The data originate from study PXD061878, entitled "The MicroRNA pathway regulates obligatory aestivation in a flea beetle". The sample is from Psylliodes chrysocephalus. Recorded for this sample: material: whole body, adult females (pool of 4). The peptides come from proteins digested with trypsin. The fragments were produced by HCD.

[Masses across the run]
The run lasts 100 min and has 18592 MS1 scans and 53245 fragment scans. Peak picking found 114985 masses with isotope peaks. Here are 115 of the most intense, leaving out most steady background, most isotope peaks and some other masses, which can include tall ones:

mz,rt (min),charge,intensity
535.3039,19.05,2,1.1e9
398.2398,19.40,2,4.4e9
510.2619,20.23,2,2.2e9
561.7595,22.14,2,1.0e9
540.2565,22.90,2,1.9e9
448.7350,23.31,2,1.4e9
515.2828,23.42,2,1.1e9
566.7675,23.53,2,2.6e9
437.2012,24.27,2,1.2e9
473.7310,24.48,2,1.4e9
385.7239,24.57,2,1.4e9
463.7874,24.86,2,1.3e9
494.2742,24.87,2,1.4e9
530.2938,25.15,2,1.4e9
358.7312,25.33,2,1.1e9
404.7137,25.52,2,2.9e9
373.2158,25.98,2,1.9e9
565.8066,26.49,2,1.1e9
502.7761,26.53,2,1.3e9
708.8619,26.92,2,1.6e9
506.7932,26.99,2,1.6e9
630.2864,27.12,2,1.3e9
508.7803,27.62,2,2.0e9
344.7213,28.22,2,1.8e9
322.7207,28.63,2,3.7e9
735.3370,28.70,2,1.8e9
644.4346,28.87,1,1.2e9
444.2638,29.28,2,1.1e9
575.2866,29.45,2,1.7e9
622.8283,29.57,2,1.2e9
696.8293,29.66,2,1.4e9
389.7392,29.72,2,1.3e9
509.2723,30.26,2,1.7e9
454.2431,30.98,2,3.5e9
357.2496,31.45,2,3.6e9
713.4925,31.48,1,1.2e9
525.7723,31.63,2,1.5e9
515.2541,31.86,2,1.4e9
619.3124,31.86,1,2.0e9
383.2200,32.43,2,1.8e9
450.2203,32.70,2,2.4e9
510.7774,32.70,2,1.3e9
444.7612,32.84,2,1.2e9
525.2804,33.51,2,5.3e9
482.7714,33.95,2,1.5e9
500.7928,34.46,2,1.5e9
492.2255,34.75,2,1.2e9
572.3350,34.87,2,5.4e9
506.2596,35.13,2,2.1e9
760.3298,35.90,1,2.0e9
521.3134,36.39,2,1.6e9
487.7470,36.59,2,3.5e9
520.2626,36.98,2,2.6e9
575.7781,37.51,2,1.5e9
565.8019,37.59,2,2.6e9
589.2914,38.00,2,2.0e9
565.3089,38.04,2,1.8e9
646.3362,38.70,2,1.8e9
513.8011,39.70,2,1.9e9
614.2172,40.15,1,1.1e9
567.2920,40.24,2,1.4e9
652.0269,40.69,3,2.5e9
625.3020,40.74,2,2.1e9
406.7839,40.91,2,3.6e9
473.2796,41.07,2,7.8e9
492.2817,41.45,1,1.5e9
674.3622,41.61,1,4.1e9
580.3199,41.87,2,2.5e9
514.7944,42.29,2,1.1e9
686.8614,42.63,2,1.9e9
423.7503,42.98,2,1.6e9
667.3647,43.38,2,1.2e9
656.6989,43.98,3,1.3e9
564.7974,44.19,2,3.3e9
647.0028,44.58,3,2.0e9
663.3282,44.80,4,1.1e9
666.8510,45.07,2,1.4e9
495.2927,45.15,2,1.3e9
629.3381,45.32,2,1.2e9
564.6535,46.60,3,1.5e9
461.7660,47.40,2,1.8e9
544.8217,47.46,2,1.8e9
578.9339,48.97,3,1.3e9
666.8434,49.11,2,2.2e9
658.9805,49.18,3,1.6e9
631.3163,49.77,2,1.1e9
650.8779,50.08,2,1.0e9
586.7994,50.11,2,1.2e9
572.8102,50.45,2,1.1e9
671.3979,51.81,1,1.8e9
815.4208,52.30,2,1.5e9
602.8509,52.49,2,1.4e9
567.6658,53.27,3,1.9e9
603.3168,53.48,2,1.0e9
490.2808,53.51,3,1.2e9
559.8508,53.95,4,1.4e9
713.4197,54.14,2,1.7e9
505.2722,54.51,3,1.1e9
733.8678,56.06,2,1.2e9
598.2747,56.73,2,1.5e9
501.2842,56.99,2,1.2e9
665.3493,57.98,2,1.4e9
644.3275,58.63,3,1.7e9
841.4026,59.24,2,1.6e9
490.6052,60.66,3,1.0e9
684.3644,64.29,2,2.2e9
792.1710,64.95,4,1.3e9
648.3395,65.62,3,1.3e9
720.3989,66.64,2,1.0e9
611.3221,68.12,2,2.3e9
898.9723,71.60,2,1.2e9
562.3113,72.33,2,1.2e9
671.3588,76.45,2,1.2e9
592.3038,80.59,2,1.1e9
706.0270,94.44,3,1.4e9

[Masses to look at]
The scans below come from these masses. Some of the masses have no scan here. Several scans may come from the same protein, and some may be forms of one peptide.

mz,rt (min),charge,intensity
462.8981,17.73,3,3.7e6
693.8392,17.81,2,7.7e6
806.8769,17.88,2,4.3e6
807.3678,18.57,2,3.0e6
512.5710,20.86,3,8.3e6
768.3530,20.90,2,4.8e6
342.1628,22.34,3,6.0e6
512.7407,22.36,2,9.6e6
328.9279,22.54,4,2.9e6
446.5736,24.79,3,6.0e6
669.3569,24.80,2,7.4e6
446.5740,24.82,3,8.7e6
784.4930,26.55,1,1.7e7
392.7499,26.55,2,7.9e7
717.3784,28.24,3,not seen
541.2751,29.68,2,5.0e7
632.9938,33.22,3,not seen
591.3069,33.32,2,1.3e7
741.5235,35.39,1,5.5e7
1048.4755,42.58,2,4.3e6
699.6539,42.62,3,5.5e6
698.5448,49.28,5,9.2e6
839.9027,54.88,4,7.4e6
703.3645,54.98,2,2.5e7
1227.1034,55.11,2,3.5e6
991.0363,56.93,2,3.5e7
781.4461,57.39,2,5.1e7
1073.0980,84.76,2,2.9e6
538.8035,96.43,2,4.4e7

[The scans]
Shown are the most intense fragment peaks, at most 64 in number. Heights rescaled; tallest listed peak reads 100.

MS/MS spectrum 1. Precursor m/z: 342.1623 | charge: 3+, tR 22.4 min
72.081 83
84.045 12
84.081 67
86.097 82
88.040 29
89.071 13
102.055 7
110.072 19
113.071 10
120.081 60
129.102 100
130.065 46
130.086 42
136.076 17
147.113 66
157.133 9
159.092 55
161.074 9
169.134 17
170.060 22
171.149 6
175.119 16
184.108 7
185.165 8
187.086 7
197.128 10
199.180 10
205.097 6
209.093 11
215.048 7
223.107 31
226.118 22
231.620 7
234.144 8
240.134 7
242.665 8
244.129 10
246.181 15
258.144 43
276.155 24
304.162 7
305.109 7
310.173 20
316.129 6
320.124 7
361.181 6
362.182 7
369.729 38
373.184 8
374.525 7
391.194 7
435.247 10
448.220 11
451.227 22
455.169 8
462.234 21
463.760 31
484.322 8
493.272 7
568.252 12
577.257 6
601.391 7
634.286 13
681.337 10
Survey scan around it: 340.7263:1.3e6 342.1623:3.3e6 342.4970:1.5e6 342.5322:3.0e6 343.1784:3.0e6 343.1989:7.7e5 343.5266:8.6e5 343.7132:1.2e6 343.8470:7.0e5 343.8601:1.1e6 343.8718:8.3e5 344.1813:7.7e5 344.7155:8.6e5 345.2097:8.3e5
Matched peaks: E-H2O immonium = 84.045; K-NH3 immonium = 84.081; a1 = 88.040; E immonium = 102.055; F immonium = 120.081; y1-H2O = 129.102; y1-NH3 = 130.086; y1 = 147.113; W immonium = 159.092; y3-NH3 2+ = 223.107; b2-H2O = 226.118; y3 2+ = 231.620; b2 = 244.129; y2-H2O = 258.144; y2 = 276.155; internal FGD = 320.124; b3-H2O = 373.184; b3 = 391.194; b4 = 448.220; y3 = 462.234; y4 = 577.257; y5 = 634.286
Assignment: DKFGDWEK - 0.99
Protein: non-specific serine/threonine protein kinase (PSYICH_LOCUS4557, A0A9P0CR31)

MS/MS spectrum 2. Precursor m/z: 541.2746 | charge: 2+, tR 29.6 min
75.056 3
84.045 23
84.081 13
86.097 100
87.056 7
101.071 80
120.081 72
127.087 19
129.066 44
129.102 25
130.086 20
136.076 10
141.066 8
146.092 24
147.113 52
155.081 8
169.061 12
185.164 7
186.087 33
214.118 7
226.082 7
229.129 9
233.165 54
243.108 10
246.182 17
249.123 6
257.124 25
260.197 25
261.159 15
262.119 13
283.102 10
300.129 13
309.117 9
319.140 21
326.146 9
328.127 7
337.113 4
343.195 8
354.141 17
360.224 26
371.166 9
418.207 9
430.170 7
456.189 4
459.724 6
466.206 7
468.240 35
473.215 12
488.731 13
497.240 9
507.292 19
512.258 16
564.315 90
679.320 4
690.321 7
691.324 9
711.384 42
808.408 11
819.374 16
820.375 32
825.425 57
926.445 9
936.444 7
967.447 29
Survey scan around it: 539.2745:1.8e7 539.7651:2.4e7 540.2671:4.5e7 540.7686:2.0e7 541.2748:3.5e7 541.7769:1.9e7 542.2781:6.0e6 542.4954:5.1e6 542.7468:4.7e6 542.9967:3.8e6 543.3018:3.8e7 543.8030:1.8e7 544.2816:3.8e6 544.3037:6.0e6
Matched peaks: Q-NH3 immonium = 84.045; K-NH3 immonium = 84.081; N immonium = 87.056; a2 = 101.071; F immonium = 120.081; b2 = 129.066; y1-H2O = 129.102; y1-NH3 = 130.086; y1 = 147.113; internal GQ = 186.087; internal NV = 214.118; a3 = 229.129; internal QN = 243.108; y2 = 246.182; b3 = 257.124; internal NF = 262.119; internal GQN = 300.129; internal NFG = 319.140; y3-NH3 = 343.195; b4-NH3 = 354.141; y3 = 360.224; b4 = 371.166; internal GFNV = 418.207; internal NFGF = 466.206; y9-NH3 2+ = 497.240; y4 = 507.292; y5 = 564.315; y6 = 711.384; y7 = 825.425
Assignment: AGQNFGFNVK - 0.99
Protein: non-specific serine/threonine protein kinase (PSYICH_LOCUS4557, A0A9P0CR31)

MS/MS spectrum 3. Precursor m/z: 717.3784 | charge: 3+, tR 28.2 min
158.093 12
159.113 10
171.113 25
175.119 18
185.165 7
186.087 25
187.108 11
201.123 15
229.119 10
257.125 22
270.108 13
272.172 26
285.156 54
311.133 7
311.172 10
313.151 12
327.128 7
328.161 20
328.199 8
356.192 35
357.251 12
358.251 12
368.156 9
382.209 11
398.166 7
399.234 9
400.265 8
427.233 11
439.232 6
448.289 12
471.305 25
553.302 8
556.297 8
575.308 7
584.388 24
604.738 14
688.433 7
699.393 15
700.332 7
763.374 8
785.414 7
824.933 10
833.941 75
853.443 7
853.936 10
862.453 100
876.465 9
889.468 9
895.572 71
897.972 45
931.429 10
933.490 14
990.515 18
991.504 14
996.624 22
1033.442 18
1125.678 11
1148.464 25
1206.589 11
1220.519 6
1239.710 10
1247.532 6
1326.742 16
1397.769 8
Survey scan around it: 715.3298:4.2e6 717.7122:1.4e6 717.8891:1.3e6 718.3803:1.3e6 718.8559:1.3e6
Matched peaks: y1-NH3 = 158.093; b2 = 171.113; y1 = 175.119; internal NA = 186.087; internal NAA = 257.125; internal PGD = 270.108; y2 = 272.172; b3 = 285.156; internal GPGD = 327.128; a4 = 328.199; b4 = 356.192; a5 = 399.234; y3 = 400.265; b5 = 427.233; y8 2+ = 448.289; y4 = 471.305; y5 = 584.388; y13 2+ = 699.393; y15 2+ = 785.414; y16-H2O 2+ = 824.933; y16 2+ = 833.941; y17-H2O 2+ = 853.443; y17-NH3 2+ = 853.936; y17 2+ = 862.453; y18-NH3 2+ = 889.468; y8 = 895.572; y18 2+ = 897.972; y19 2+ = 933.490; y20 2+ = 990.515; y9 = 996.624; y11 = 1239.710; y12 = 1326.742; y13 = 1397.769
Assignment: AVNAAGPGDASNETPTIIAKPR - 0.99
Protein: non-specific serine/threonine protein kinase (PSYICH_LOCUS4557, A0A9P0CR31)

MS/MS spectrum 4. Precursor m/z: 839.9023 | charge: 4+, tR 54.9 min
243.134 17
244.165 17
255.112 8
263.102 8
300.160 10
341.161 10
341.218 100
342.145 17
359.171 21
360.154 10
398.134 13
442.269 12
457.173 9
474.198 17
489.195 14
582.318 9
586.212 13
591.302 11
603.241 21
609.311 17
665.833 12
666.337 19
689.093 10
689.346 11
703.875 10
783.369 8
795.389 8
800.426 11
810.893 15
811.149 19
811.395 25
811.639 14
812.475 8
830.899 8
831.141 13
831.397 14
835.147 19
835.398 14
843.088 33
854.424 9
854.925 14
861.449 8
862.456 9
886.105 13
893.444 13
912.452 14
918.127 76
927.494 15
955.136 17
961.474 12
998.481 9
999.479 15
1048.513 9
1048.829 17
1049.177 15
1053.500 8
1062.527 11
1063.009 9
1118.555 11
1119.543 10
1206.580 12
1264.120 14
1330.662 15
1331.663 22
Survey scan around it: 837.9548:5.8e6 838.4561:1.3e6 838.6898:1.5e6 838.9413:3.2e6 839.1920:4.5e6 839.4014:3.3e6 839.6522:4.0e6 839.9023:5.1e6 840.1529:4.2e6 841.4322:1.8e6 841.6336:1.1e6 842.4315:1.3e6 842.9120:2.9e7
Matched peaks: y2 = 244.165; internal FD = 263.102; b3-H2O = 341.161; y3 = 341.218; b3-NH3 = 342.145; b3 = 359.171; internal PFD = 360.154; y4 = 442.269; b4-NH3 = 457.173; b4 = 474.198; internal PFDE = 489.195; y10 2+ = 582.318; b5-NH3 = 586.212; b5 = 603.241; y12 2+ = 703.875; y29 4+ = 810.893; y29 4+ iso1 = 811.149; y29 4+ iso2 = 811.395; y29 4+ iso3 = 811.639; y7 = 812.475; parent-NH3 4+ = 835.147; parent-NH3 4+ iso1 = 835.398; y22 3+ = 843.088; y14 2+ = 854.424; y14 2+ iso1 = 854.925; y25 3+ = 918.127; y8 = 927.494; y27 3+ = 999.479; y28 3+ = 1048.513; y18-NH3 2+ = 1053.500; y19 2+ = 1118.555; y21-H2O 2+ = 1206.580; y22 2+ = 1264.120
Assignment: NPFDEPGAPGHLQATDWDKDHVDLAWTPPK with an M+2 precursor - 0.90
Protein: non-specific serine/threonine protein kinase (PSYICH_LOCUS4557, A0A9P0CR31)

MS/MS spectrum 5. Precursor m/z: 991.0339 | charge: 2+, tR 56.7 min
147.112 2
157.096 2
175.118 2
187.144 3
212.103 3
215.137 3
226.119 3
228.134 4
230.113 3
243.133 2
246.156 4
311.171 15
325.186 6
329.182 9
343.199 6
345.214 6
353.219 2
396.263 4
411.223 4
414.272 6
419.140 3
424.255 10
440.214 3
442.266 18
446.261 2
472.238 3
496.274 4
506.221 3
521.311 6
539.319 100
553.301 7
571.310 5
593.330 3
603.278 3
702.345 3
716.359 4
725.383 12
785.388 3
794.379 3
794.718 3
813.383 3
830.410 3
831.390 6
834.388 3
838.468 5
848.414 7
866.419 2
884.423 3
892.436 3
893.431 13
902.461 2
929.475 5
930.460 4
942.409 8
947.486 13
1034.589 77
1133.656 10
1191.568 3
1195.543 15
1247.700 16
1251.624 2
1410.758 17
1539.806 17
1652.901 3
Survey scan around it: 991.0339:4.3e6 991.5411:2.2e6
Matched peaks: y1 = 147.112; b2 = 157.096; internal TI-CO = 187.144; internal GAT-H2O = 212.103; internal TI = 215.137; b3 = 228.134; internal GAT = 230.113; internal IE = 243.133; b4-H2O = 311.171; b4 = 329.182; internal GATI = 343.199; y3 = 345.214; a5 = 414.272; b5-H2O = 424.255; b5 = 442.266; internal PVIGE = 496.274; internal EYNV = 506.221; y5-H2O = 521.311; y5 = 539.319; b6-H2O = 553.301; b6 = 571.310; internal PVIGEP = 593.330; b7-H2O = 716.359; y7 = 725.383; b8-H2O = 830.410; b8-NH3 = 831.390; y8 = 838.468; b8 = 848.414; b9-H2O = 929.475; b9-NH3 = 930.460; b9 = 947.486; y10 = 1034.589; y11 = 1133.656; y12 = 1247.700; y13 = 1410.758; b15 = 1539.806; y15 = 1652.901
Assignment: VGATIEYNVPVIGEPPPTK - 0.99
Protein: non-specific serine/threonine protein kinase (PSYICH_LOCUS4557, A0A9P0CR31)

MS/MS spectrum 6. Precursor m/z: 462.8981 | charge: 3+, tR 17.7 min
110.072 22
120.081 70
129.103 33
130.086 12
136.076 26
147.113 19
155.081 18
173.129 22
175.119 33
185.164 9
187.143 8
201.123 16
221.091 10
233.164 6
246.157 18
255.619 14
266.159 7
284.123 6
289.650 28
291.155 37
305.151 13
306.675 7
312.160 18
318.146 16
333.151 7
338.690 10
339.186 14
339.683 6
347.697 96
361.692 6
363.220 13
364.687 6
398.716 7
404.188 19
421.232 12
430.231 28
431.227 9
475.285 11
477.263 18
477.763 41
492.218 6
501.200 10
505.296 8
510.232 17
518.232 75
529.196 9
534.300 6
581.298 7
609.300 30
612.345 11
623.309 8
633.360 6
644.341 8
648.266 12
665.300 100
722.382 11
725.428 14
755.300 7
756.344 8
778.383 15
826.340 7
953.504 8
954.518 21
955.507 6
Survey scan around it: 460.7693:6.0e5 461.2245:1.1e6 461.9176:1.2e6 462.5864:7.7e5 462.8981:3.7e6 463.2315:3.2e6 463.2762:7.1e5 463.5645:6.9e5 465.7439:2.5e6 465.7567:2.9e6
Matched peaks: H immonium = 110.072; F immonium = 120.081; y1 = 175.119; b4 2+ = 255.619; b2 = 266.159; b5 2+ = 305.151; y5 2+ = 333.151; b6 2+ = 361.692; y3 = 404.188; y7-H2O 2+ = 430.231; b4-H2O = 492.218; y4-NH3 = 501.200; b4 = 510.232; y4 = 518.232; b5 = 609.300; y5-NH3 = 648.266; y5 = 665.300; b6 = 722.382; y6 = 778.383
Assignment: HKEDVLFNNDR - 0.99
Protein: non-specific serine/threonine protein kinase (PSYICH_LOCUS4557, A0A9P0CR31)

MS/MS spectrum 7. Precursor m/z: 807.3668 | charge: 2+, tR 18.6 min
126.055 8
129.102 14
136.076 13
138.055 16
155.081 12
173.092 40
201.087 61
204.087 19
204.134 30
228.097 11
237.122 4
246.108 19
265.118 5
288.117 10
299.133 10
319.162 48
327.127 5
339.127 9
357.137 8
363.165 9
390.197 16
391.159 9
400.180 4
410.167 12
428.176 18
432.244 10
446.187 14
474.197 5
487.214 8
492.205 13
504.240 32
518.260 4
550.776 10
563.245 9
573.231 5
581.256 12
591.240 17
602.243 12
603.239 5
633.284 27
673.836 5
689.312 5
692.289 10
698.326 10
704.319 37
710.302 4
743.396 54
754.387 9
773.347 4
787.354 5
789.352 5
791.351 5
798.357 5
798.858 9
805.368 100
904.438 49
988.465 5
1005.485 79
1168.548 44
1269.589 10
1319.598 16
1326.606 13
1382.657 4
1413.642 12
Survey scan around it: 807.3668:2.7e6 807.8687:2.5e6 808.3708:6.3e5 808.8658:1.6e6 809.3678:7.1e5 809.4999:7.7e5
Matched peaks: y1-H2O = 129.102; Y immonium = 136.076; a2 = 173.092; b2 = 201.087; y2 = 204.134; internal SGT-H2O = 228.097; internal TY-CO = 237.122; internal SGT = 246.108; internal TY = 265.118; b3 = 288.117; y3 = 319.162; b4-H2O = 327.127; y4 = 390.197; b5-H2O = 428.176; b5 = 446.187; y5-NH3 = 487.214; y5 = 504.240; b6-H2O = 591.240; y6 = 633.284; b7-H2O = 692.289; y14-H2O 2+ = 698.326; y7 = 704.319; b7 = 710.302; y8-H2O = 787.354; b8-H2O = 791.351; parent-H2O 2+ = 798.357; parent-NH3 2+ = 798.858; y8 = 805.368; y9 = 904.438; y10-NH3 = 988.465; y10 = 1005.485; y11 = 1168.548; y12 = 1269.589; y13 = 1326.606; y14 = 1413.642
Assignment: AESGTYTVTAENAN(deam)GK - 0.99
Protein: non-specific serine/threonine protein kinase (PSYICH_LOCUS4557, A0A9P0CR31)

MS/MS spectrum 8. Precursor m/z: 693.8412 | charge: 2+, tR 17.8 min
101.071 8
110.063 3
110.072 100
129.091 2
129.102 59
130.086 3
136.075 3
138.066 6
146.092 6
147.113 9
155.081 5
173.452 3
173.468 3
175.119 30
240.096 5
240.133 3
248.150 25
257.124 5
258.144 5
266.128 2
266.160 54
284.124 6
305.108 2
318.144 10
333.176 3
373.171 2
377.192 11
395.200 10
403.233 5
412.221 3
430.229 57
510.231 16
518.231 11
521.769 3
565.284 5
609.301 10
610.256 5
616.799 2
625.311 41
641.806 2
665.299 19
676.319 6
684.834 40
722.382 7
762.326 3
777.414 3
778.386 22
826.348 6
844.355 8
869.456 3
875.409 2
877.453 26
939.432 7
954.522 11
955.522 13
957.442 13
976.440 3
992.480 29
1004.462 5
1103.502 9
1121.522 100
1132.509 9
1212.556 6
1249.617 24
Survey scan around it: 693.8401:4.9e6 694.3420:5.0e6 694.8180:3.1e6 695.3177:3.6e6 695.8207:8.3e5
Same neutral mass as scan 6, at another charge and at about the same time. Shared peaks include that scan's b2, b4, b5, b6, y1, y4, y5 and y6.
Matched peaks: H immonium = 110.072; y1 = 175.119; internal KE-H2O = 240.133; b2-H2O = 248.150; internal KE = 258.144; b2 = 266.160; internal KED = 373.171; b3-H2O = 377.192; b3 = 395.200; y7-H2O 2+ = 430.229; b4 = 510.231; y4 = 518.231; b5 = 609.301; y10-NH3 2+ = 616.799; y10 2+ = 625.311; y5 = 665.299; parent-H2O 2+ = 684.834; b6 = 722.382; y6 = 778.386; b7 = 869.456; y7 = 877.453; y8 = 992.480; y9-H2O = 1103.502; y9 = 1121.522; b10 = 1212.556; y10 = 1249.617
Assignment: HKEDVLFNNDR - 0.99
Protein: non-specific serine/threonine protein kinase (PSYICH_LOCUS4557, A0A9P0CR31)

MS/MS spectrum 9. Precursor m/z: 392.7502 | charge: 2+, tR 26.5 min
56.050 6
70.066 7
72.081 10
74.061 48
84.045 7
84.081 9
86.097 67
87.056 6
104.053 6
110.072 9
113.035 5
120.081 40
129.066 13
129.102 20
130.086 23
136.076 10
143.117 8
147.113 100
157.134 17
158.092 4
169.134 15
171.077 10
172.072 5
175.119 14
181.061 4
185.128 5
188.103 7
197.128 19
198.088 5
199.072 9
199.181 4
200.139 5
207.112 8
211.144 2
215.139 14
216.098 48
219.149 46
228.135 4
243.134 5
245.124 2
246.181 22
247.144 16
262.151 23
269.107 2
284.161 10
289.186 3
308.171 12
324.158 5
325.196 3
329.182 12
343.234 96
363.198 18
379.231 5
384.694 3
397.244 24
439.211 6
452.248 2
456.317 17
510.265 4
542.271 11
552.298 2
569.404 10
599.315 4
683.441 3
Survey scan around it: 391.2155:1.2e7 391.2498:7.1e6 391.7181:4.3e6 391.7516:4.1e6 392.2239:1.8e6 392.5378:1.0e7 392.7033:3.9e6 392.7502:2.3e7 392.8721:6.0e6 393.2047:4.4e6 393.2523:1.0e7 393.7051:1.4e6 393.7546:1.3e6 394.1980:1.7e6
Matched peaks: P immonium = 70.066; V immonium = 72.081; a1 = 74.061; K-NH3 immonium = 84.081; L/I immonium = 86.097; N immonium = 87.056; y1-H2O = 129.102; y1-NH3 = 130.086; y1 = 147.113; internal PV-CO = 169.134; a2 = 188.103; internal PV = 197.128; b2-H2O = 198.088; b2-NH3 = 199.072; internal NL-CO = 200.139; internal IP = 211.144; b2 = 216.098; internal NL = 228.135; y2 = 246.181; b3 = 329.182; y3 = 343.234; y4 = 456.317; y5 = 569.404; y6 = 683.441
Assignment: TNLIPVK - 0.99
Protein: non-specific serine/threonine protein kinase (PSYICH_LOCUS4557, A0A9P0CR31)

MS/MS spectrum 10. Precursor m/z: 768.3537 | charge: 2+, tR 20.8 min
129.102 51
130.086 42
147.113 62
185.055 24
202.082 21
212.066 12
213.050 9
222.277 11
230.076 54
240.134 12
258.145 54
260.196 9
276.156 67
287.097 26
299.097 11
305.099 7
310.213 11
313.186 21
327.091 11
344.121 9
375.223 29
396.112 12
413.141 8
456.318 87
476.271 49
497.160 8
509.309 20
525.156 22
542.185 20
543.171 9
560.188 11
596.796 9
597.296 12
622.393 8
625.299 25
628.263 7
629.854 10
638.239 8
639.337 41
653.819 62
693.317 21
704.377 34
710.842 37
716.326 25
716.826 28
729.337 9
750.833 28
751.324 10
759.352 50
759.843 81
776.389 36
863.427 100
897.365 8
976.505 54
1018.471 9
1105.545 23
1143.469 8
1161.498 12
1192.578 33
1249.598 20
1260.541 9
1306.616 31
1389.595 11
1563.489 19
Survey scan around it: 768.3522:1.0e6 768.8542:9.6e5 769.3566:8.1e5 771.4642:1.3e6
Matched peaks: y1-H2O = 129.102; y1-NH3 = 130.086; y1 = 147.113; a2 = 202.082; b2-H2O = 212.066; b2-NH3 = 213.050; b2 = 230.076; y2-H2O = 258.145; y2 = 276.156; b3 = 287.097; b4-NH3 = 327.091; b4 = 344.121; y3 = 375.223; b5-H2O = 413.141; y4 = 476.271; b6-H2O = 542.185; b6-NH3 = 543.171; b6 = 560.188; y10 2+ = 596.796; y10 2+ iso1 = 597.296; y11 2+ = 625.299; y5 = 639.337; y12 2+ = 653.819; y13 2+ = 710.842; parent-H2O 2+ = 759.352; parent-NH3 2+ = 759.843; y6 = 776.389; y7 = 863.427; b9 = 897.365; y8 = 976.505; y9 = 1105.545; b11-H2O = 1143.469; b11 = 1161.498; y10 = 1192.578; y11 = 1249.598; b12 = 1260.541; y12 = 1306.616; b13 = 1389.595
Assignment: DNGGSEISHYTVEK - 0.99
Protein: non-specific serine/threonine protein kinase (PSYICH_LOCUS4557, A0A9P0CR31)

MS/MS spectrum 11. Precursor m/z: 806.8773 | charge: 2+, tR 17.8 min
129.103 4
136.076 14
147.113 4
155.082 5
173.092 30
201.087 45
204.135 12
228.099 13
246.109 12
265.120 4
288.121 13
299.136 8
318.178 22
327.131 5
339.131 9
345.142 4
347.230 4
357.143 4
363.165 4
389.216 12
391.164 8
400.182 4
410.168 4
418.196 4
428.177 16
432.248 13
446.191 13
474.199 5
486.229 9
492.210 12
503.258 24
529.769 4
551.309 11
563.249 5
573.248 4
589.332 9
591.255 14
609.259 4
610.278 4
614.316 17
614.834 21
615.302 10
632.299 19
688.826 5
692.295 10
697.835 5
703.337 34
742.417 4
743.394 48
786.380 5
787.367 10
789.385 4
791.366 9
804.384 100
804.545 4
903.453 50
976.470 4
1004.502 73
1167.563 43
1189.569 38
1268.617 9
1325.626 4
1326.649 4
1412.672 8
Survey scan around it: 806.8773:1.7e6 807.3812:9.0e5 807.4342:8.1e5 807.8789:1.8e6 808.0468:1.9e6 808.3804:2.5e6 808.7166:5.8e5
Compared with scan 7, the neutral mass is about 0.98 Da lighter. The peaks in common include that scan's b2, b3, b5 and y2. Shifted by that mass: that scan's y3 to 318.178, y4 to 389.216, y5 to 503.258, y6 to 632.299, y7 to 703.337.
Matched peaks: y1-H2O = 129.103; Y immonium = 136.076; y1 = 147.113; a2 = 173.092; b2 = 201.087; y2 = 204.135; internal SGT-H2O = 228.099; internal SGT = 246.109; internal TY = 265.120; b3 = 288.121; y3 = 318.178; b4-H2O = 327.131; b4 = 345.142; y4 = 389.216; a5 = 418.196; b5-H2O = 428.177; b5 = 446.191; y5-NH3 = 486.229; y5 = 503.258; b6 = 609.259; y6 = 632.299; b7-H2O = 692.295; y14-H2O 2+ = 697.835; y7 = 703.337; y8-H2O = 786.380; y8-NH3 = 787.367; b8-H2O = 791.366; y8 = 804.384; y9 = 903.453; y10 = 1004.502; y11 = 1167.563; y12 = 1268.617; y13 = 1325.626; y14 = 1412.672
Assignment: AESGTYTVTAENANGK - 0.99
Protein: non-specific serine/threonine protein kinase (PSYICH_LOCUS4557, A0A9P0CR31)

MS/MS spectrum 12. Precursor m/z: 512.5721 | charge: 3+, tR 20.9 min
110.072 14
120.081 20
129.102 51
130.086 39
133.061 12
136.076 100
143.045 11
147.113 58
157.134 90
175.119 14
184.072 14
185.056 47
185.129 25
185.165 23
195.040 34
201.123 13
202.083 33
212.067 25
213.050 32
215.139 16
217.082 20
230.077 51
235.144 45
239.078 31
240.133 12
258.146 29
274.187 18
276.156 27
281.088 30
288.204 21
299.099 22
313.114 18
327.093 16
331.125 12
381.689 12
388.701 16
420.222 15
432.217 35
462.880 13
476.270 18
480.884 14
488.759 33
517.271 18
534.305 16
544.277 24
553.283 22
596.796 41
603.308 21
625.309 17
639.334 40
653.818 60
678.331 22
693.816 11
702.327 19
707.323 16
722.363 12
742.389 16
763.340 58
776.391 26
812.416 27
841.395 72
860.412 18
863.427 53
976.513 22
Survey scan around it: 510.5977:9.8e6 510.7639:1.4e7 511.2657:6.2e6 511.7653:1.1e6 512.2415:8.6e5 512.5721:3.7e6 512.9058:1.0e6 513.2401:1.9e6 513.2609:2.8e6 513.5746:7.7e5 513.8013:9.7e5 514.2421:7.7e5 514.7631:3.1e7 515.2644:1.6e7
Same neutral mass as scan 10, in a different charge state and at about the same time. The peaks in common include that scan's y4, y5, y6, y7, y8, y10 2+, y11 2+ and y12 2+.
Matched peaks: H immonium = 110.072; y1-H2O = 129.102; y1-NH3 = 130.086; Y immonium = 136.076; y1 = 147.113; internal IS = 201.123; a2 = 202.083; b2-H2O = 212.067; b2-NH3 = 213.050; internal SE = 217.082; b2 = 230.077; y2-H2O = 258.146; y2 = 276.156; b4-NH3 = 327.093; internal GGSE = 331.125; y6 2+ = 388.701; y7 2+ = 432.217; y4 = 476.270; y8 2+ = 488.759; y9-H2O 2+ = 544.277; y9 2+ = 553.283; y10 2+ = 596.796; y11 2+ = 625.309; y5 = 639.334; y12 2+ = 653.818; y13-NH3 2+ = 702.327; y6 = 776.391; y7 = 863.427; y8 = 976.513
Assignment: DNGGSEISHYTVEK - 0.99
Protein: non-specific serine/threonine protein kinase (PSYICH_LOCUS4557, A0A9P0CR31)

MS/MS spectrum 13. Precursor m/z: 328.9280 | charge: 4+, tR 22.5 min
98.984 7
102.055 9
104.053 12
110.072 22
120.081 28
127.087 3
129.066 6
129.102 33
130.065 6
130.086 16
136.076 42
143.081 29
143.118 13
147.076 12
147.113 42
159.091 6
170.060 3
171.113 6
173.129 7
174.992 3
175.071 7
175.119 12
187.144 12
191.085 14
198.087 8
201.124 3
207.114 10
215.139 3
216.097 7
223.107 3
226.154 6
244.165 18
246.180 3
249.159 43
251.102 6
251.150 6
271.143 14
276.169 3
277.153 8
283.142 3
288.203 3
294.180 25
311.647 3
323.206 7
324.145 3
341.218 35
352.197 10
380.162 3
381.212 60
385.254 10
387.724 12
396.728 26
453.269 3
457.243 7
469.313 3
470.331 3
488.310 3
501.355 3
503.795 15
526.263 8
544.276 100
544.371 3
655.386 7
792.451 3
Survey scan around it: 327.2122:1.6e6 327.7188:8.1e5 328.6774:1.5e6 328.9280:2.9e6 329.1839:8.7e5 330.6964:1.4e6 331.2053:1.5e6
Matched peaks: M immonium = 104.053; H immonium = 110.072; y1-H2O = 129.102; y1-NH3 = 130.086; a2 = 147.076; y1 = 147.113; W immonium = 159.091; y3 2+ = 171.113; b2 = 175.071; y2-H2O = 226.154; y2 = 244.165; y3-H2O = 323.206; y3 = 341.218; internal TLH = 352.197; y6 2+ = 396.728; y7 2+ = 453.269; y4 = 469.313; y8 2+ = 503.795; y5 = 655.386; y6 = 792.451
Assignment: SSMTLHWKPPK with an M+1 precursor - 0.99
Protein: non-specific serine/threonine protein kinase (PSYICH_LOCUS4557, A0A9P0CR31)

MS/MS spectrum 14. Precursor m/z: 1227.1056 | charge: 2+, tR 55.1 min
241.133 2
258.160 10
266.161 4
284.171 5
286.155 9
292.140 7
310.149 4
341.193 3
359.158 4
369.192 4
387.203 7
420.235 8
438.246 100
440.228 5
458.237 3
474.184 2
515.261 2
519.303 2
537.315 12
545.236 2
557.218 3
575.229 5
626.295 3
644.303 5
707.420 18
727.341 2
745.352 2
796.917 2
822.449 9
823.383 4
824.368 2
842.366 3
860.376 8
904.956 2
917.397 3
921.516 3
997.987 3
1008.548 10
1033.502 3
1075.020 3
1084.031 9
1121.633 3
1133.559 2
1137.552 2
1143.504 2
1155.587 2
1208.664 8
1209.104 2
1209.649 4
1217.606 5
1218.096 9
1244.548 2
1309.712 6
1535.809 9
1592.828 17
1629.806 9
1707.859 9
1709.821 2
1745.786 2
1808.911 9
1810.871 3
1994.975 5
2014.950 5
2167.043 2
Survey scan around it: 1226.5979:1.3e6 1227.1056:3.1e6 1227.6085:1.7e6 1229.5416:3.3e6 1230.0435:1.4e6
Matched peaks: a2 = 258.160; y2-H2O = 266.161; y2 = 284.171; b2 = 286.155; internal PGH = 292.140; y3 = 341.193; internal TAGE = 359.158; b3-H2O = 369.192; b3 = 387.203; y4-H2O = 420.235; y4 = 438.246; b4-H2O = 440.228; b4 = 458.237; b5 = 515.261; y5 = 537.315; b6-H2O = 626.295; b6 = 644.303; y7 = 707.420; b7-H2O = 727.341; b7 = 745.352; y16 2+ = 796.917; y8 = 822.449; b8-H2O = 842.366; b8 = 860.376; y18 2+ = 904.956; b9 = 917.397; y9 = 921.516; y20 2+ = 997.987; y10 = 1008.548; y21 2+ = 1033.502; y22-H2O 2+ = 1075.020; y22 2+ = 1084.031; y11 = 1121.633; y23 2+ = 1133.559; b11 = 1143.504; y12 = 1208.664; parent-H2O 2+ = 1217.606; parent-NH3 2+ = 1218.096; b12 = 1244.548; y13 = 1309.712; y15 = 1535.809; y16 = 1592.828; y17 = 1707.859; b17 = 1745.786; y18 = 1808.911; y20 = 1994.975; b20 = 2014.950; y22 = 2167.043
Assignment: WVTAGETDGPETSLSVDGLVPGHK with an M+1 precursor - 0.99
Protein: non-specific serine/threonine protein kinase (PSYICH_LOCUS4557, A0A9P0CR31)

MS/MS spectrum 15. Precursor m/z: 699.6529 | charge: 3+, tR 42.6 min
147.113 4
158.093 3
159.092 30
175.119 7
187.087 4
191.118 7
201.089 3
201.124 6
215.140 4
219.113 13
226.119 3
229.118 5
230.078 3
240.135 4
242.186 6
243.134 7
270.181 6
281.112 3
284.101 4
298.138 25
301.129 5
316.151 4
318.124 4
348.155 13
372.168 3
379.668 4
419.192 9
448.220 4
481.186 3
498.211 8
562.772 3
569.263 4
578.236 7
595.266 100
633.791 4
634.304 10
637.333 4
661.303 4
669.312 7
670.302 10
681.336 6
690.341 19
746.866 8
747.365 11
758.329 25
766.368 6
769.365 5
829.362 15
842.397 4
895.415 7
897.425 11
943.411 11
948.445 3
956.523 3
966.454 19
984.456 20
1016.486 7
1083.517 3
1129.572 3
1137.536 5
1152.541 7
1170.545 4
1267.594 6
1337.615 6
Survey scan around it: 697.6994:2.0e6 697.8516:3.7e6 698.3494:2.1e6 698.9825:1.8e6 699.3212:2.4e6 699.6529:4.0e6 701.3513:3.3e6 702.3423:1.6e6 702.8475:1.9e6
Matched peaks: y1 = 147.113; W immonium = 159.092; y3 = 448.220; y11 2+ = 634.304; y12-NH3 2+ = 661.303; y14 2+ = 746.866; y14 2+ iso1 = 747.365; y10-H2O = 1152.541; y10 = 1170.545; y11 = 1267.594
Assignment: N(deam)PFDEPGAPGHLQATDWDK with an M+1 precursor - 0.45; else NPFDEPGAPGHLQATDWDK with an M+2 precursor - 0.10
Protein: non-specific serine/threonine protein kinase (PSYICH_LOCUS4557, A0A9P0CR31), if the peptide is right

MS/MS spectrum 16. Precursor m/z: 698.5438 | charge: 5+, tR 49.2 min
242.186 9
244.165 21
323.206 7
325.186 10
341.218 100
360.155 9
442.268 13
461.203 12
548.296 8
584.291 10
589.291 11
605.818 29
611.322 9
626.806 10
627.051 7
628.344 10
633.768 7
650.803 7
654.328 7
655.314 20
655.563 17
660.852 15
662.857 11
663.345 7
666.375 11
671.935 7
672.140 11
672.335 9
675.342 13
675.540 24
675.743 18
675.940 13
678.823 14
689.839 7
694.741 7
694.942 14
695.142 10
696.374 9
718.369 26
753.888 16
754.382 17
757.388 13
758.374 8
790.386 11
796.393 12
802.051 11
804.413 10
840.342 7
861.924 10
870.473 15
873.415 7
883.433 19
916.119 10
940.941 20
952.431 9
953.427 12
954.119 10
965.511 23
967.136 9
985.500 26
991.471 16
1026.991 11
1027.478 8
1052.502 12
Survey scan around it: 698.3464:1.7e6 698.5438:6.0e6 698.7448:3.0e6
Matched peaks: y2 = 244.165; y3-H2O = 323.206; internal VPQ = 325.186; y3 = 341.218; b3 = 360.155; y4 = 442.268; b4 = 461.203; b5 = 589.291; b11 2+ = 605.818; y10 2+ = 611.322; y5 = 628.344; y29 5+ = 675.342; y29 5+ iso1 = 675.540; y29 5+ iso2 = 675.743; y29 5+ iso3 = 675.940; parent-H2O 5+ = 694.741; parent-NH3 5+ = 694.942; parent-NH3 5+ iso1 = 695.142; b13 2+ = 718.369; b14 2+ = 753.888; y6 = 757.388; y13 2+ = 790.386; b21 3+ = 802.051; b15 2+ = 804.413; b16 2+ = 861.924; y7 = 870.473; b23 3+ = 873.415; y14 2+ = 883.433; y15 2+ = 940.941; b25 3+ = 954.119; y25 3+ = 967.136; y8 = 985.500; y16 2+ = 991.471; y17 2+ = 1026.991
Assignment: DPFTKPDRPGVPQATDWDKDHVDLEWTPPK with an M+1 precursor - 0.99
Protein: non-specific serine/threonine protein kinase (PSYICH_LOCUS4557, A0A9P0CR31)

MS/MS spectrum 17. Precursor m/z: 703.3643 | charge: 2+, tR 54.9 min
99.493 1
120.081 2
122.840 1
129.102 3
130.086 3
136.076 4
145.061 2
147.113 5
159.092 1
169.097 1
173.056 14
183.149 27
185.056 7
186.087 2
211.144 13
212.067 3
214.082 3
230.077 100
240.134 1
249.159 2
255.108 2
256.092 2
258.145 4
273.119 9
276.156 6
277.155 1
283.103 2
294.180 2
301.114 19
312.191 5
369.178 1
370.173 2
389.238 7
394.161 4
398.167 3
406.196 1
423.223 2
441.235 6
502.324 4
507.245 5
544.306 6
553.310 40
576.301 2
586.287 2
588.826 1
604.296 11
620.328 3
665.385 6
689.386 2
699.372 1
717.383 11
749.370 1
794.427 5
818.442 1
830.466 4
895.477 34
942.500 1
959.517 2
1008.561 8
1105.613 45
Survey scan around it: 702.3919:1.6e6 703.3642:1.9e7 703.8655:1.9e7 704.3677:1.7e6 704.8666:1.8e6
Matched peaks: y1-H2O = 129.102; y1-NH3 = 130.086; Y immonium = 136.076; a2 = 145.061; y1 = 147.113; internal AP = 169.097; b2 = 173.056; internal PI-CO = 183.149; internal GGA = 186.087; internal PI = 211.144; b3-H2O = 212.067; b3 = 230.077; internal YI-CO = 249.159; y2-H2O = 258.145; a4 = 273.119; y2 = 276.156; internal YI = 277.155; b4-H2O = 283.103; internal PIT-H2O = 294.180; b4 = 301.114; internal PIT = 312.191; a5 = 370.173; y3 = 389.238; internal TEY = 394.161; b5 = 398.167; internal EYI = 406.196; internal PITE = 441.235; y4 = 502.324; internal ITEY = 507.245; y9-H2O 2+ = 544.306; y9 2+ = 553.310; y10 2+ = 588.826; internal PITEY = 604.296; y5 = 665.385; internal PITEYI = 717.383; y6 = 794.427; y7 = 895.477; y8 = 1008.561; y9 = 1105.613
Assignment: DGGAPITEYIIEK - 0.99
Protein: non-specific serine/threonine protein kinase (PSYICH_LOCUS4557, A0A9P0CR31)

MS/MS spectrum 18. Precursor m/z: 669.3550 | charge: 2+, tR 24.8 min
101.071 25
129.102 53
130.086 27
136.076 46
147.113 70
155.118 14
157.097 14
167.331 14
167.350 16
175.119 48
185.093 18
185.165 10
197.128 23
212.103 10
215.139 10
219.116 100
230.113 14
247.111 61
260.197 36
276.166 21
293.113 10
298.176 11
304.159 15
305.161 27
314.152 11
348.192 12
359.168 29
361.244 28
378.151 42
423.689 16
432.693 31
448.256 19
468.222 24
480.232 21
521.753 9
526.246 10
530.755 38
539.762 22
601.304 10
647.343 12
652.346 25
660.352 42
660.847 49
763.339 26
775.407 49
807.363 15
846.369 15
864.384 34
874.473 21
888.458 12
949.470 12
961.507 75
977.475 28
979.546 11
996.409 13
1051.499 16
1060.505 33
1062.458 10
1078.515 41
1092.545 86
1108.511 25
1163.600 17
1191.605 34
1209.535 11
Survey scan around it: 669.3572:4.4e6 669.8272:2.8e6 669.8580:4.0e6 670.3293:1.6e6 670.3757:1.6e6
Matched peaks: y1-H2O = 129.102; y1-NH3 = 130.086; Y immonium = 136.076; y1 = 147.113; internal TL-H2O = 197.128; internal TL = 215.139; y2 = 260.197; b3 = 359.168; y3 = 361.244; b8-H2O 2+ = 423.689; b8 2+ = 432.693; b9-H2O 2+ = 480.232; b10-H2O 2+ = 530.755; b10 2+ = 539.762; parent-H2O 2+ = 660.352; parent-NH3 2+ = 660.847; b7 = 763.339; b8-H2O = 846.369; b8 = 864.384; a9 = 949.470; b9 = 977.475; y9 = 979.546; b10-H2O = 1060.505; b10 = 1078.515; y11-H2O = 1163.600; b11 = 1191.605
Assignment: RSDSGPYTLTIK - 0.99
Protein: non-specific serine/threonine protein kinase (PSYICH_LOCUS4557, A0A9P0CR31)
Likely also present: M(ox)VMSVNNVTATR (2+), giving y1 = 175.119; b2 = 247.111; y2 = 276.166; b3 = 378.151; y7 = 775.407; y8 = 874.473; y9 = 961.507; y10 = 1092.545

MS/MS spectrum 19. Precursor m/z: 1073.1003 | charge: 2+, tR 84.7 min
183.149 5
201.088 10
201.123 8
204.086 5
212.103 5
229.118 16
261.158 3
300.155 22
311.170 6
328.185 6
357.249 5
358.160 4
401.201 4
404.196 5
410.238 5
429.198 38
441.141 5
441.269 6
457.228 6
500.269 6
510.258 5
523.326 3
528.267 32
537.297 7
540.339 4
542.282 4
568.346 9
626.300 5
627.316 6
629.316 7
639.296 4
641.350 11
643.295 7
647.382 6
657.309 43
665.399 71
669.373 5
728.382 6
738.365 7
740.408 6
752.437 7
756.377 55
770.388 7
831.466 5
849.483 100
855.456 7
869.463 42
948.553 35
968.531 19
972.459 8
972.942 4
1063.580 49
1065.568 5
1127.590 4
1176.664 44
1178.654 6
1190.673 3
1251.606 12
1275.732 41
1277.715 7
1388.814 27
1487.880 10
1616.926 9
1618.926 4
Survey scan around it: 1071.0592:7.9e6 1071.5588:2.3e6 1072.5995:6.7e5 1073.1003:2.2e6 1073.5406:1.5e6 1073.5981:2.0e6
Matched peaks: internal AE = 201.088; a2 = 201.123; internal PGG = 212.103; b2 = 229.118; b3 = 300.155; internal VEV = 328.185; y3 = 357.249; internal EVE = 358.160; a4 = 401.201; b4 = 429.198; internal VEVI = 441.269; internal EVEV = 457.228; a5 = 500.269; b5-H2O = 510.258; b5 = 528.267; y6 = 568.346; a6 = 629.316; b6-H2O = 639.296; b6 = 657.309; y7 = 665.399; a7 = 728.382; b7-H2O = 738.365; y8 = 752.437; b7 = 756.377; y9-H2O = 831.466; y9 = 849.483; b8 = 869.463; y10 = 948.553; b9 = 968.531; y11 = 1063.580; y12 = 1176.664; y13 = 1275.732; y14 = 1388.814; y15 = 1487.880; y16 = 1616.926
Assignment: DIAEVEVIVLDVPSPPGGPLK with an M+1 precursor - 0.99
Protein: non-specific serine/threonine protein kinase (PSYICH_LOCUS4557, A0A9P0CR31)

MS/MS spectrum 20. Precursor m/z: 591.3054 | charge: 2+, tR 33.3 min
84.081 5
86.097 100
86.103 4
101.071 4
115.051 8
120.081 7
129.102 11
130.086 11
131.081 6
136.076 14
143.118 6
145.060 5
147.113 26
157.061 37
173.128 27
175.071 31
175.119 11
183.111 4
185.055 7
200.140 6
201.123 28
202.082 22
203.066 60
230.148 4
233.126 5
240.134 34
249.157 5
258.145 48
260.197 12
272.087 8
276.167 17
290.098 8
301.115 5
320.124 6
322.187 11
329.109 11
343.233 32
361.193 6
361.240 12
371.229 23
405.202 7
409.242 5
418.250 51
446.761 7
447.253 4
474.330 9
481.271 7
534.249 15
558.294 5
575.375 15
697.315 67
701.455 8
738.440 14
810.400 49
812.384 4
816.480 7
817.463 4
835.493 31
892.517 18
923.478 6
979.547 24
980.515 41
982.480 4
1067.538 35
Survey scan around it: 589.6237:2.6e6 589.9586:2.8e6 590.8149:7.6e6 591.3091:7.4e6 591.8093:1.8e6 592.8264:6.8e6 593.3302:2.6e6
Compared with scan 18, the neutral mass is about 156.10 Da lighter. The peaks in common include scan 18's y1, y2 and y9. Shifted by that mass: that scan's b3 to 203.066 (b2 here).
Matched peaks: K-NH3 immonium = 84.081; L/I immonium = 86.097; y1-H2O = 129.102; y1-NH3 = 130.086; Y immonium = 136.076; internal SG = 145.060; y1 = 147.113; a2 = 175.071; b2-H2O = 185.055; b2 = 203.066; y2 = 260.197; b3-H2O = 272.087; b3 = 290.098; b4-H2O = 329.109; y3-H2O = 343.233; y7-H2O 2+ = 409.242; y7 2+ = 418.250; y8 2+ = 446.761; y4 = 474.330; y9-H2O 2+ = 481.271; y5 = 575.375; y6 = 738.440; y7 = 835.493; y8 = 892.517; y9 = 979.547
Assignment: SDSGPYTLTIK - 0.99
Protein: non-specific serine/threonine protein kinase (PSYICH_LOCUS4557, A0A9P0CR31)

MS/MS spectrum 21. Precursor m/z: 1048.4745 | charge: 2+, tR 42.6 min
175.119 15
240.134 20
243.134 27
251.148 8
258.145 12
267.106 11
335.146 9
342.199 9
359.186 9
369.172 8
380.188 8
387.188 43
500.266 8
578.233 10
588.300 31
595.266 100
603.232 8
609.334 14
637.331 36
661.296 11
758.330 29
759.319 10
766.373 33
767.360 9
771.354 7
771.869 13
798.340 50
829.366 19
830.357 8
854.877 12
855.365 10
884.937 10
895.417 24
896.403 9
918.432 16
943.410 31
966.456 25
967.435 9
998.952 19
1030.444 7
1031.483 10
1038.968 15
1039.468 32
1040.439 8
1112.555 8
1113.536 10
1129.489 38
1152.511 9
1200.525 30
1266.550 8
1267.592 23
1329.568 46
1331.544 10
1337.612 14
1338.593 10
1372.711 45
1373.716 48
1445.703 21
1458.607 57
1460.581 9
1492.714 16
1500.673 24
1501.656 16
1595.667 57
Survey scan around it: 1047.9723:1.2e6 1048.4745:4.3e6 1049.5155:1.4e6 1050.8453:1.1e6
Matched peaks: b5 = 603.232; parent-H2O 2+ = 1038.968; parent-NH3 2+ = 1039.468; y9 = 1113.536; y11 = 1267.592; y14 = 1492.714
Assignment: NPFDEPGAPGHLQATDWDK with an M+1 precursor - 0.20; else C(cam)RPSC(cam)PGTTLGKVESMC(cam)R - 0.15
Protein: non-specific serine/threonine protein kinase (PSYICH_LOCUS4557, A0A9P0CR31), if the peptide is right

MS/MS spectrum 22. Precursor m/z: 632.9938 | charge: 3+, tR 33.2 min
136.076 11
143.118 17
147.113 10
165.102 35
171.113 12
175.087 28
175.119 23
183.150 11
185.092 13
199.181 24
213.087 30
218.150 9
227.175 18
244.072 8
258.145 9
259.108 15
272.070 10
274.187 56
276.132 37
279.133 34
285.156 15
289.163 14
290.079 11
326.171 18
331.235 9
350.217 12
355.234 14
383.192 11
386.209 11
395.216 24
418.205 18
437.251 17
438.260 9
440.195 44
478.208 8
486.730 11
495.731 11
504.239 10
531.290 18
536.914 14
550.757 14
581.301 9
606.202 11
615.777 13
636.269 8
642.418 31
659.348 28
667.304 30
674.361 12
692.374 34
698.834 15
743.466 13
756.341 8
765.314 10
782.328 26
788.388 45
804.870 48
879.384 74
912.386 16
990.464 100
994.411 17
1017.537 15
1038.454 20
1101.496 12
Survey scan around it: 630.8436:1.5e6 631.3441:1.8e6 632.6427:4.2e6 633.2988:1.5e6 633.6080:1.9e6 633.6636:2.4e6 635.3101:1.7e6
Relative to scan 3, this peptide measures about 253.15 Da lighter. Recurring here: scan 3's b2 and b3. Moved by the same mass: scan 3's y3 to 147.113 (y1 here), y4 to 218.150 (y2 here), y5 to 331.235 (y3 here), y8 to 642.418 (y6 here), y9 to 743.466 (y7 here).
Matched peaks: a2 = 143.118; y1 = 147.113; b2 = 171.113; y2 = 218.150; b3 = 285.156; y3 = 331.235; b7 = 581.301; y6 = 642.418; y7 = 743.466
Assignment: AVNAAGPGDASNETPTIIAK - 0.90
Protein: non-specific serine/threonine protein kinase (PSYICH_LOCUS4557, A0A9P0CR31)

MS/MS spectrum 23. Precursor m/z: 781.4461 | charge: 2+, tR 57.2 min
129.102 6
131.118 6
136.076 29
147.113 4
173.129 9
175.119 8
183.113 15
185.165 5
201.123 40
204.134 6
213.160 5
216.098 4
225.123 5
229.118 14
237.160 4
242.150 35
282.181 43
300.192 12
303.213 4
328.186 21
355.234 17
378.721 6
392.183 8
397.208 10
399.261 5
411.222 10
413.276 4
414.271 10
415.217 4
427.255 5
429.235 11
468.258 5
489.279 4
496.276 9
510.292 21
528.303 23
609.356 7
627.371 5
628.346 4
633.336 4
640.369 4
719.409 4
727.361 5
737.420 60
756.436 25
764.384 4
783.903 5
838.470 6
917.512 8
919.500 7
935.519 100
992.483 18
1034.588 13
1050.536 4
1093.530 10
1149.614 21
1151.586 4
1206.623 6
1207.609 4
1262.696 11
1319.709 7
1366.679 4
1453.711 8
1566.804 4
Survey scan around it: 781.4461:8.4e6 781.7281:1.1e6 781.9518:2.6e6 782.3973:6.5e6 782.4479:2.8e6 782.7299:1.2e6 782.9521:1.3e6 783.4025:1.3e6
Matched peaks: y1-H2O = 129.102; y1 = 147.113; a2 = 173.129; b2-H2O = 183.113; internal VL-CO = 185.165; b2 = 201.123; internal VL = 213.160; internal LD = 229.118; b3-H2O = 282.181; b3 = 300.192; internal VLD = 328.186; internal EGPL = 397.208; y8-NH3 2+ = 411.222; b4 = 413.276; y4 = 414.271; internal VLDV = 427.255; internal TVLD = 429.235; y9 2+ = 468.258; b5-H2O = 510.292; b5 = 528.303; b6-H2O = 609.356; b6 = 627.371; y6 = 640.369; y7-H2O = 719.409; y7 = 737.420; y8 = 838.470; y9-H2O = 917.512; y9 = 935.519; y10 = 1034.588; y11 = 1149.614; y12 = 1262.696
Assignment: VTVLDVPTPPEGPLK - 0.99
Protein: non-specific serine/threonine protein kinase (PSYICH_LOCUS4557, A0A9P0CR31)

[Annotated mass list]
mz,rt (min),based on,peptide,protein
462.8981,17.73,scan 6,HKEDVLFNNDR,non-specific serine/threonine protein kinase (A0A9P0CR31)
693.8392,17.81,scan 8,HKEDVLFNNDR,non-specific serine/threonine protein kinase (A0A9P0CR31)
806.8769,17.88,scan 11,AESGTYTVTAENANGK,non-specific serine/threonine protein kinase (A0A9P0CR31)
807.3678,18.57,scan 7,AESGTYTVTAENAN(deam)GK,non-specific serine/threonine protein kinase (A0A9P0CR31)
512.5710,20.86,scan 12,DNGGSEISHYTVEK,non-specific serine/threonine protein kinase (A0A9P0CR31)
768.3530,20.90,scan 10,DNGGSEISHYTVEK,non-specific serine/threonine protein kinase (A0A9P0CR31)
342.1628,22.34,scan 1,DKFGDWEK,non-specific serine/threonine protein kinase (A0A9P0CR31)
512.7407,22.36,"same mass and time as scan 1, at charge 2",DKFGDWEK,non-specific serine/threonine protein kinase (A0A9P0CR31)
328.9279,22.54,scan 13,SSMTLHWKPPK with an M+1 precursor,non-specific serine/threonine protein kinase (A0A9P0CR31)
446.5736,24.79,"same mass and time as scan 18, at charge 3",RSDSGPYTLTIK,non-specific serine/threonine protein kinase (A0A9P0CR31)
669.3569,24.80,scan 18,RSDSGPYTLTIK,non-specific serine/threonine protein kinase (A0A9P0CR31)
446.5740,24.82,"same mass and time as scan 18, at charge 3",RSDSGPYTLTIK,non-specific serine/threonine protein kinase (A0A9P0CR31)
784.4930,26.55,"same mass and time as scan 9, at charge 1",TNLIPVK,non-specific serine/threonine protein kinase (A0A9P0CR31)
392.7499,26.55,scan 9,TNLIPVK,non-specific serine/threonine protein kinase (A0A9P0CR31)
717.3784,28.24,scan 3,AVNAAGPGDASNETPTIIAKPR,non-specific serine/threonine protein kinase (A0A9P0CR31)
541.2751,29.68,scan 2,AGQNFGFNVK,non-specific serine/threonine protein kinase (A0A9P0CR31)
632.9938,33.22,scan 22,AVNAAGPGDASNETPTIIAK,non-specific serine/threonine protein kinase (A0A9P0CR31)
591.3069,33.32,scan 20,SDSGPYTLTIK,non-specific serine/threonine protein kinase (A0A9P0CR31)
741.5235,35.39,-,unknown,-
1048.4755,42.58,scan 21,NPFDEPGAPGHLQATDWDK with an M+1 precursor (only a guess),"non-specific serine/threonine protein kinase (A0A9P0CR31), if the peptide is right"
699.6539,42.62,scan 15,N(deam)PFDEPGAPGHLQATDWDK with an M+1 precursor (only a guess),"non-specific serine/threonine protein kinase (A0A9P0CR31), if the peptide is right"
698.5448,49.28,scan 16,DPFTKPDRPGVPQATDWDKDHVDLEWTPPK with an M+1 precursor,non-specific serine/threonine protein kinase (A0A9P0CR31)
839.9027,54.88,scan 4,NPFDEPGAPGHLQATDWDKDHVDLAWTPPK with an M+2 precursor,non-specific serine/threonine protein kinase (A0A9P0CR31)
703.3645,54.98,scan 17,DGGAPITEYIIEK,non-specific serine/threonine protein kinase (A0A9P0CR31)
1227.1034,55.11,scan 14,WVTAGETDGPETSLSVDGLVPGHK with an M+1 precursor,non-specific serine/threonine protein kinase (A0A9P0CR31)
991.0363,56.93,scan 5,VGATIEYNVPVIGEPPPTK,non-specific serine/threonine protein kinase (A0A9P0CR31)
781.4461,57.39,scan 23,VTVLDVPTPPEGPLK,non-specific serine/threonine protein kinase (A0A9P0CR31)
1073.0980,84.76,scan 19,DIAEVEVIVLDVPSPPGGPLK with an M+1 precursor,non-specific serine/threonine protein kinase (A0A9P0CR31)
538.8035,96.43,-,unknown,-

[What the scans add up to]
- Scans 1, 2, 3, 4, 5, 6, 7, 8, 9, 10, 11, 12, 13, 14, 16, 17, 18, 19, 20, 22 and 23: 18 peptides of non-specific serine/threonine protein kinase (PSYICH_LOCUS4557, A0A9P0CR31). These scans cover residues 4831-4860, 4876-4883, 4911-4932, 4941-4947, 4950-4959, 5002-5038, 5077-5100, 5247-5265, 5269-5279, 5298-5309, 5321-5335, 5342-5366, 5422-5451 and 5453-5465 of its 8904 residues. Scans 15 and 21 may belong here too.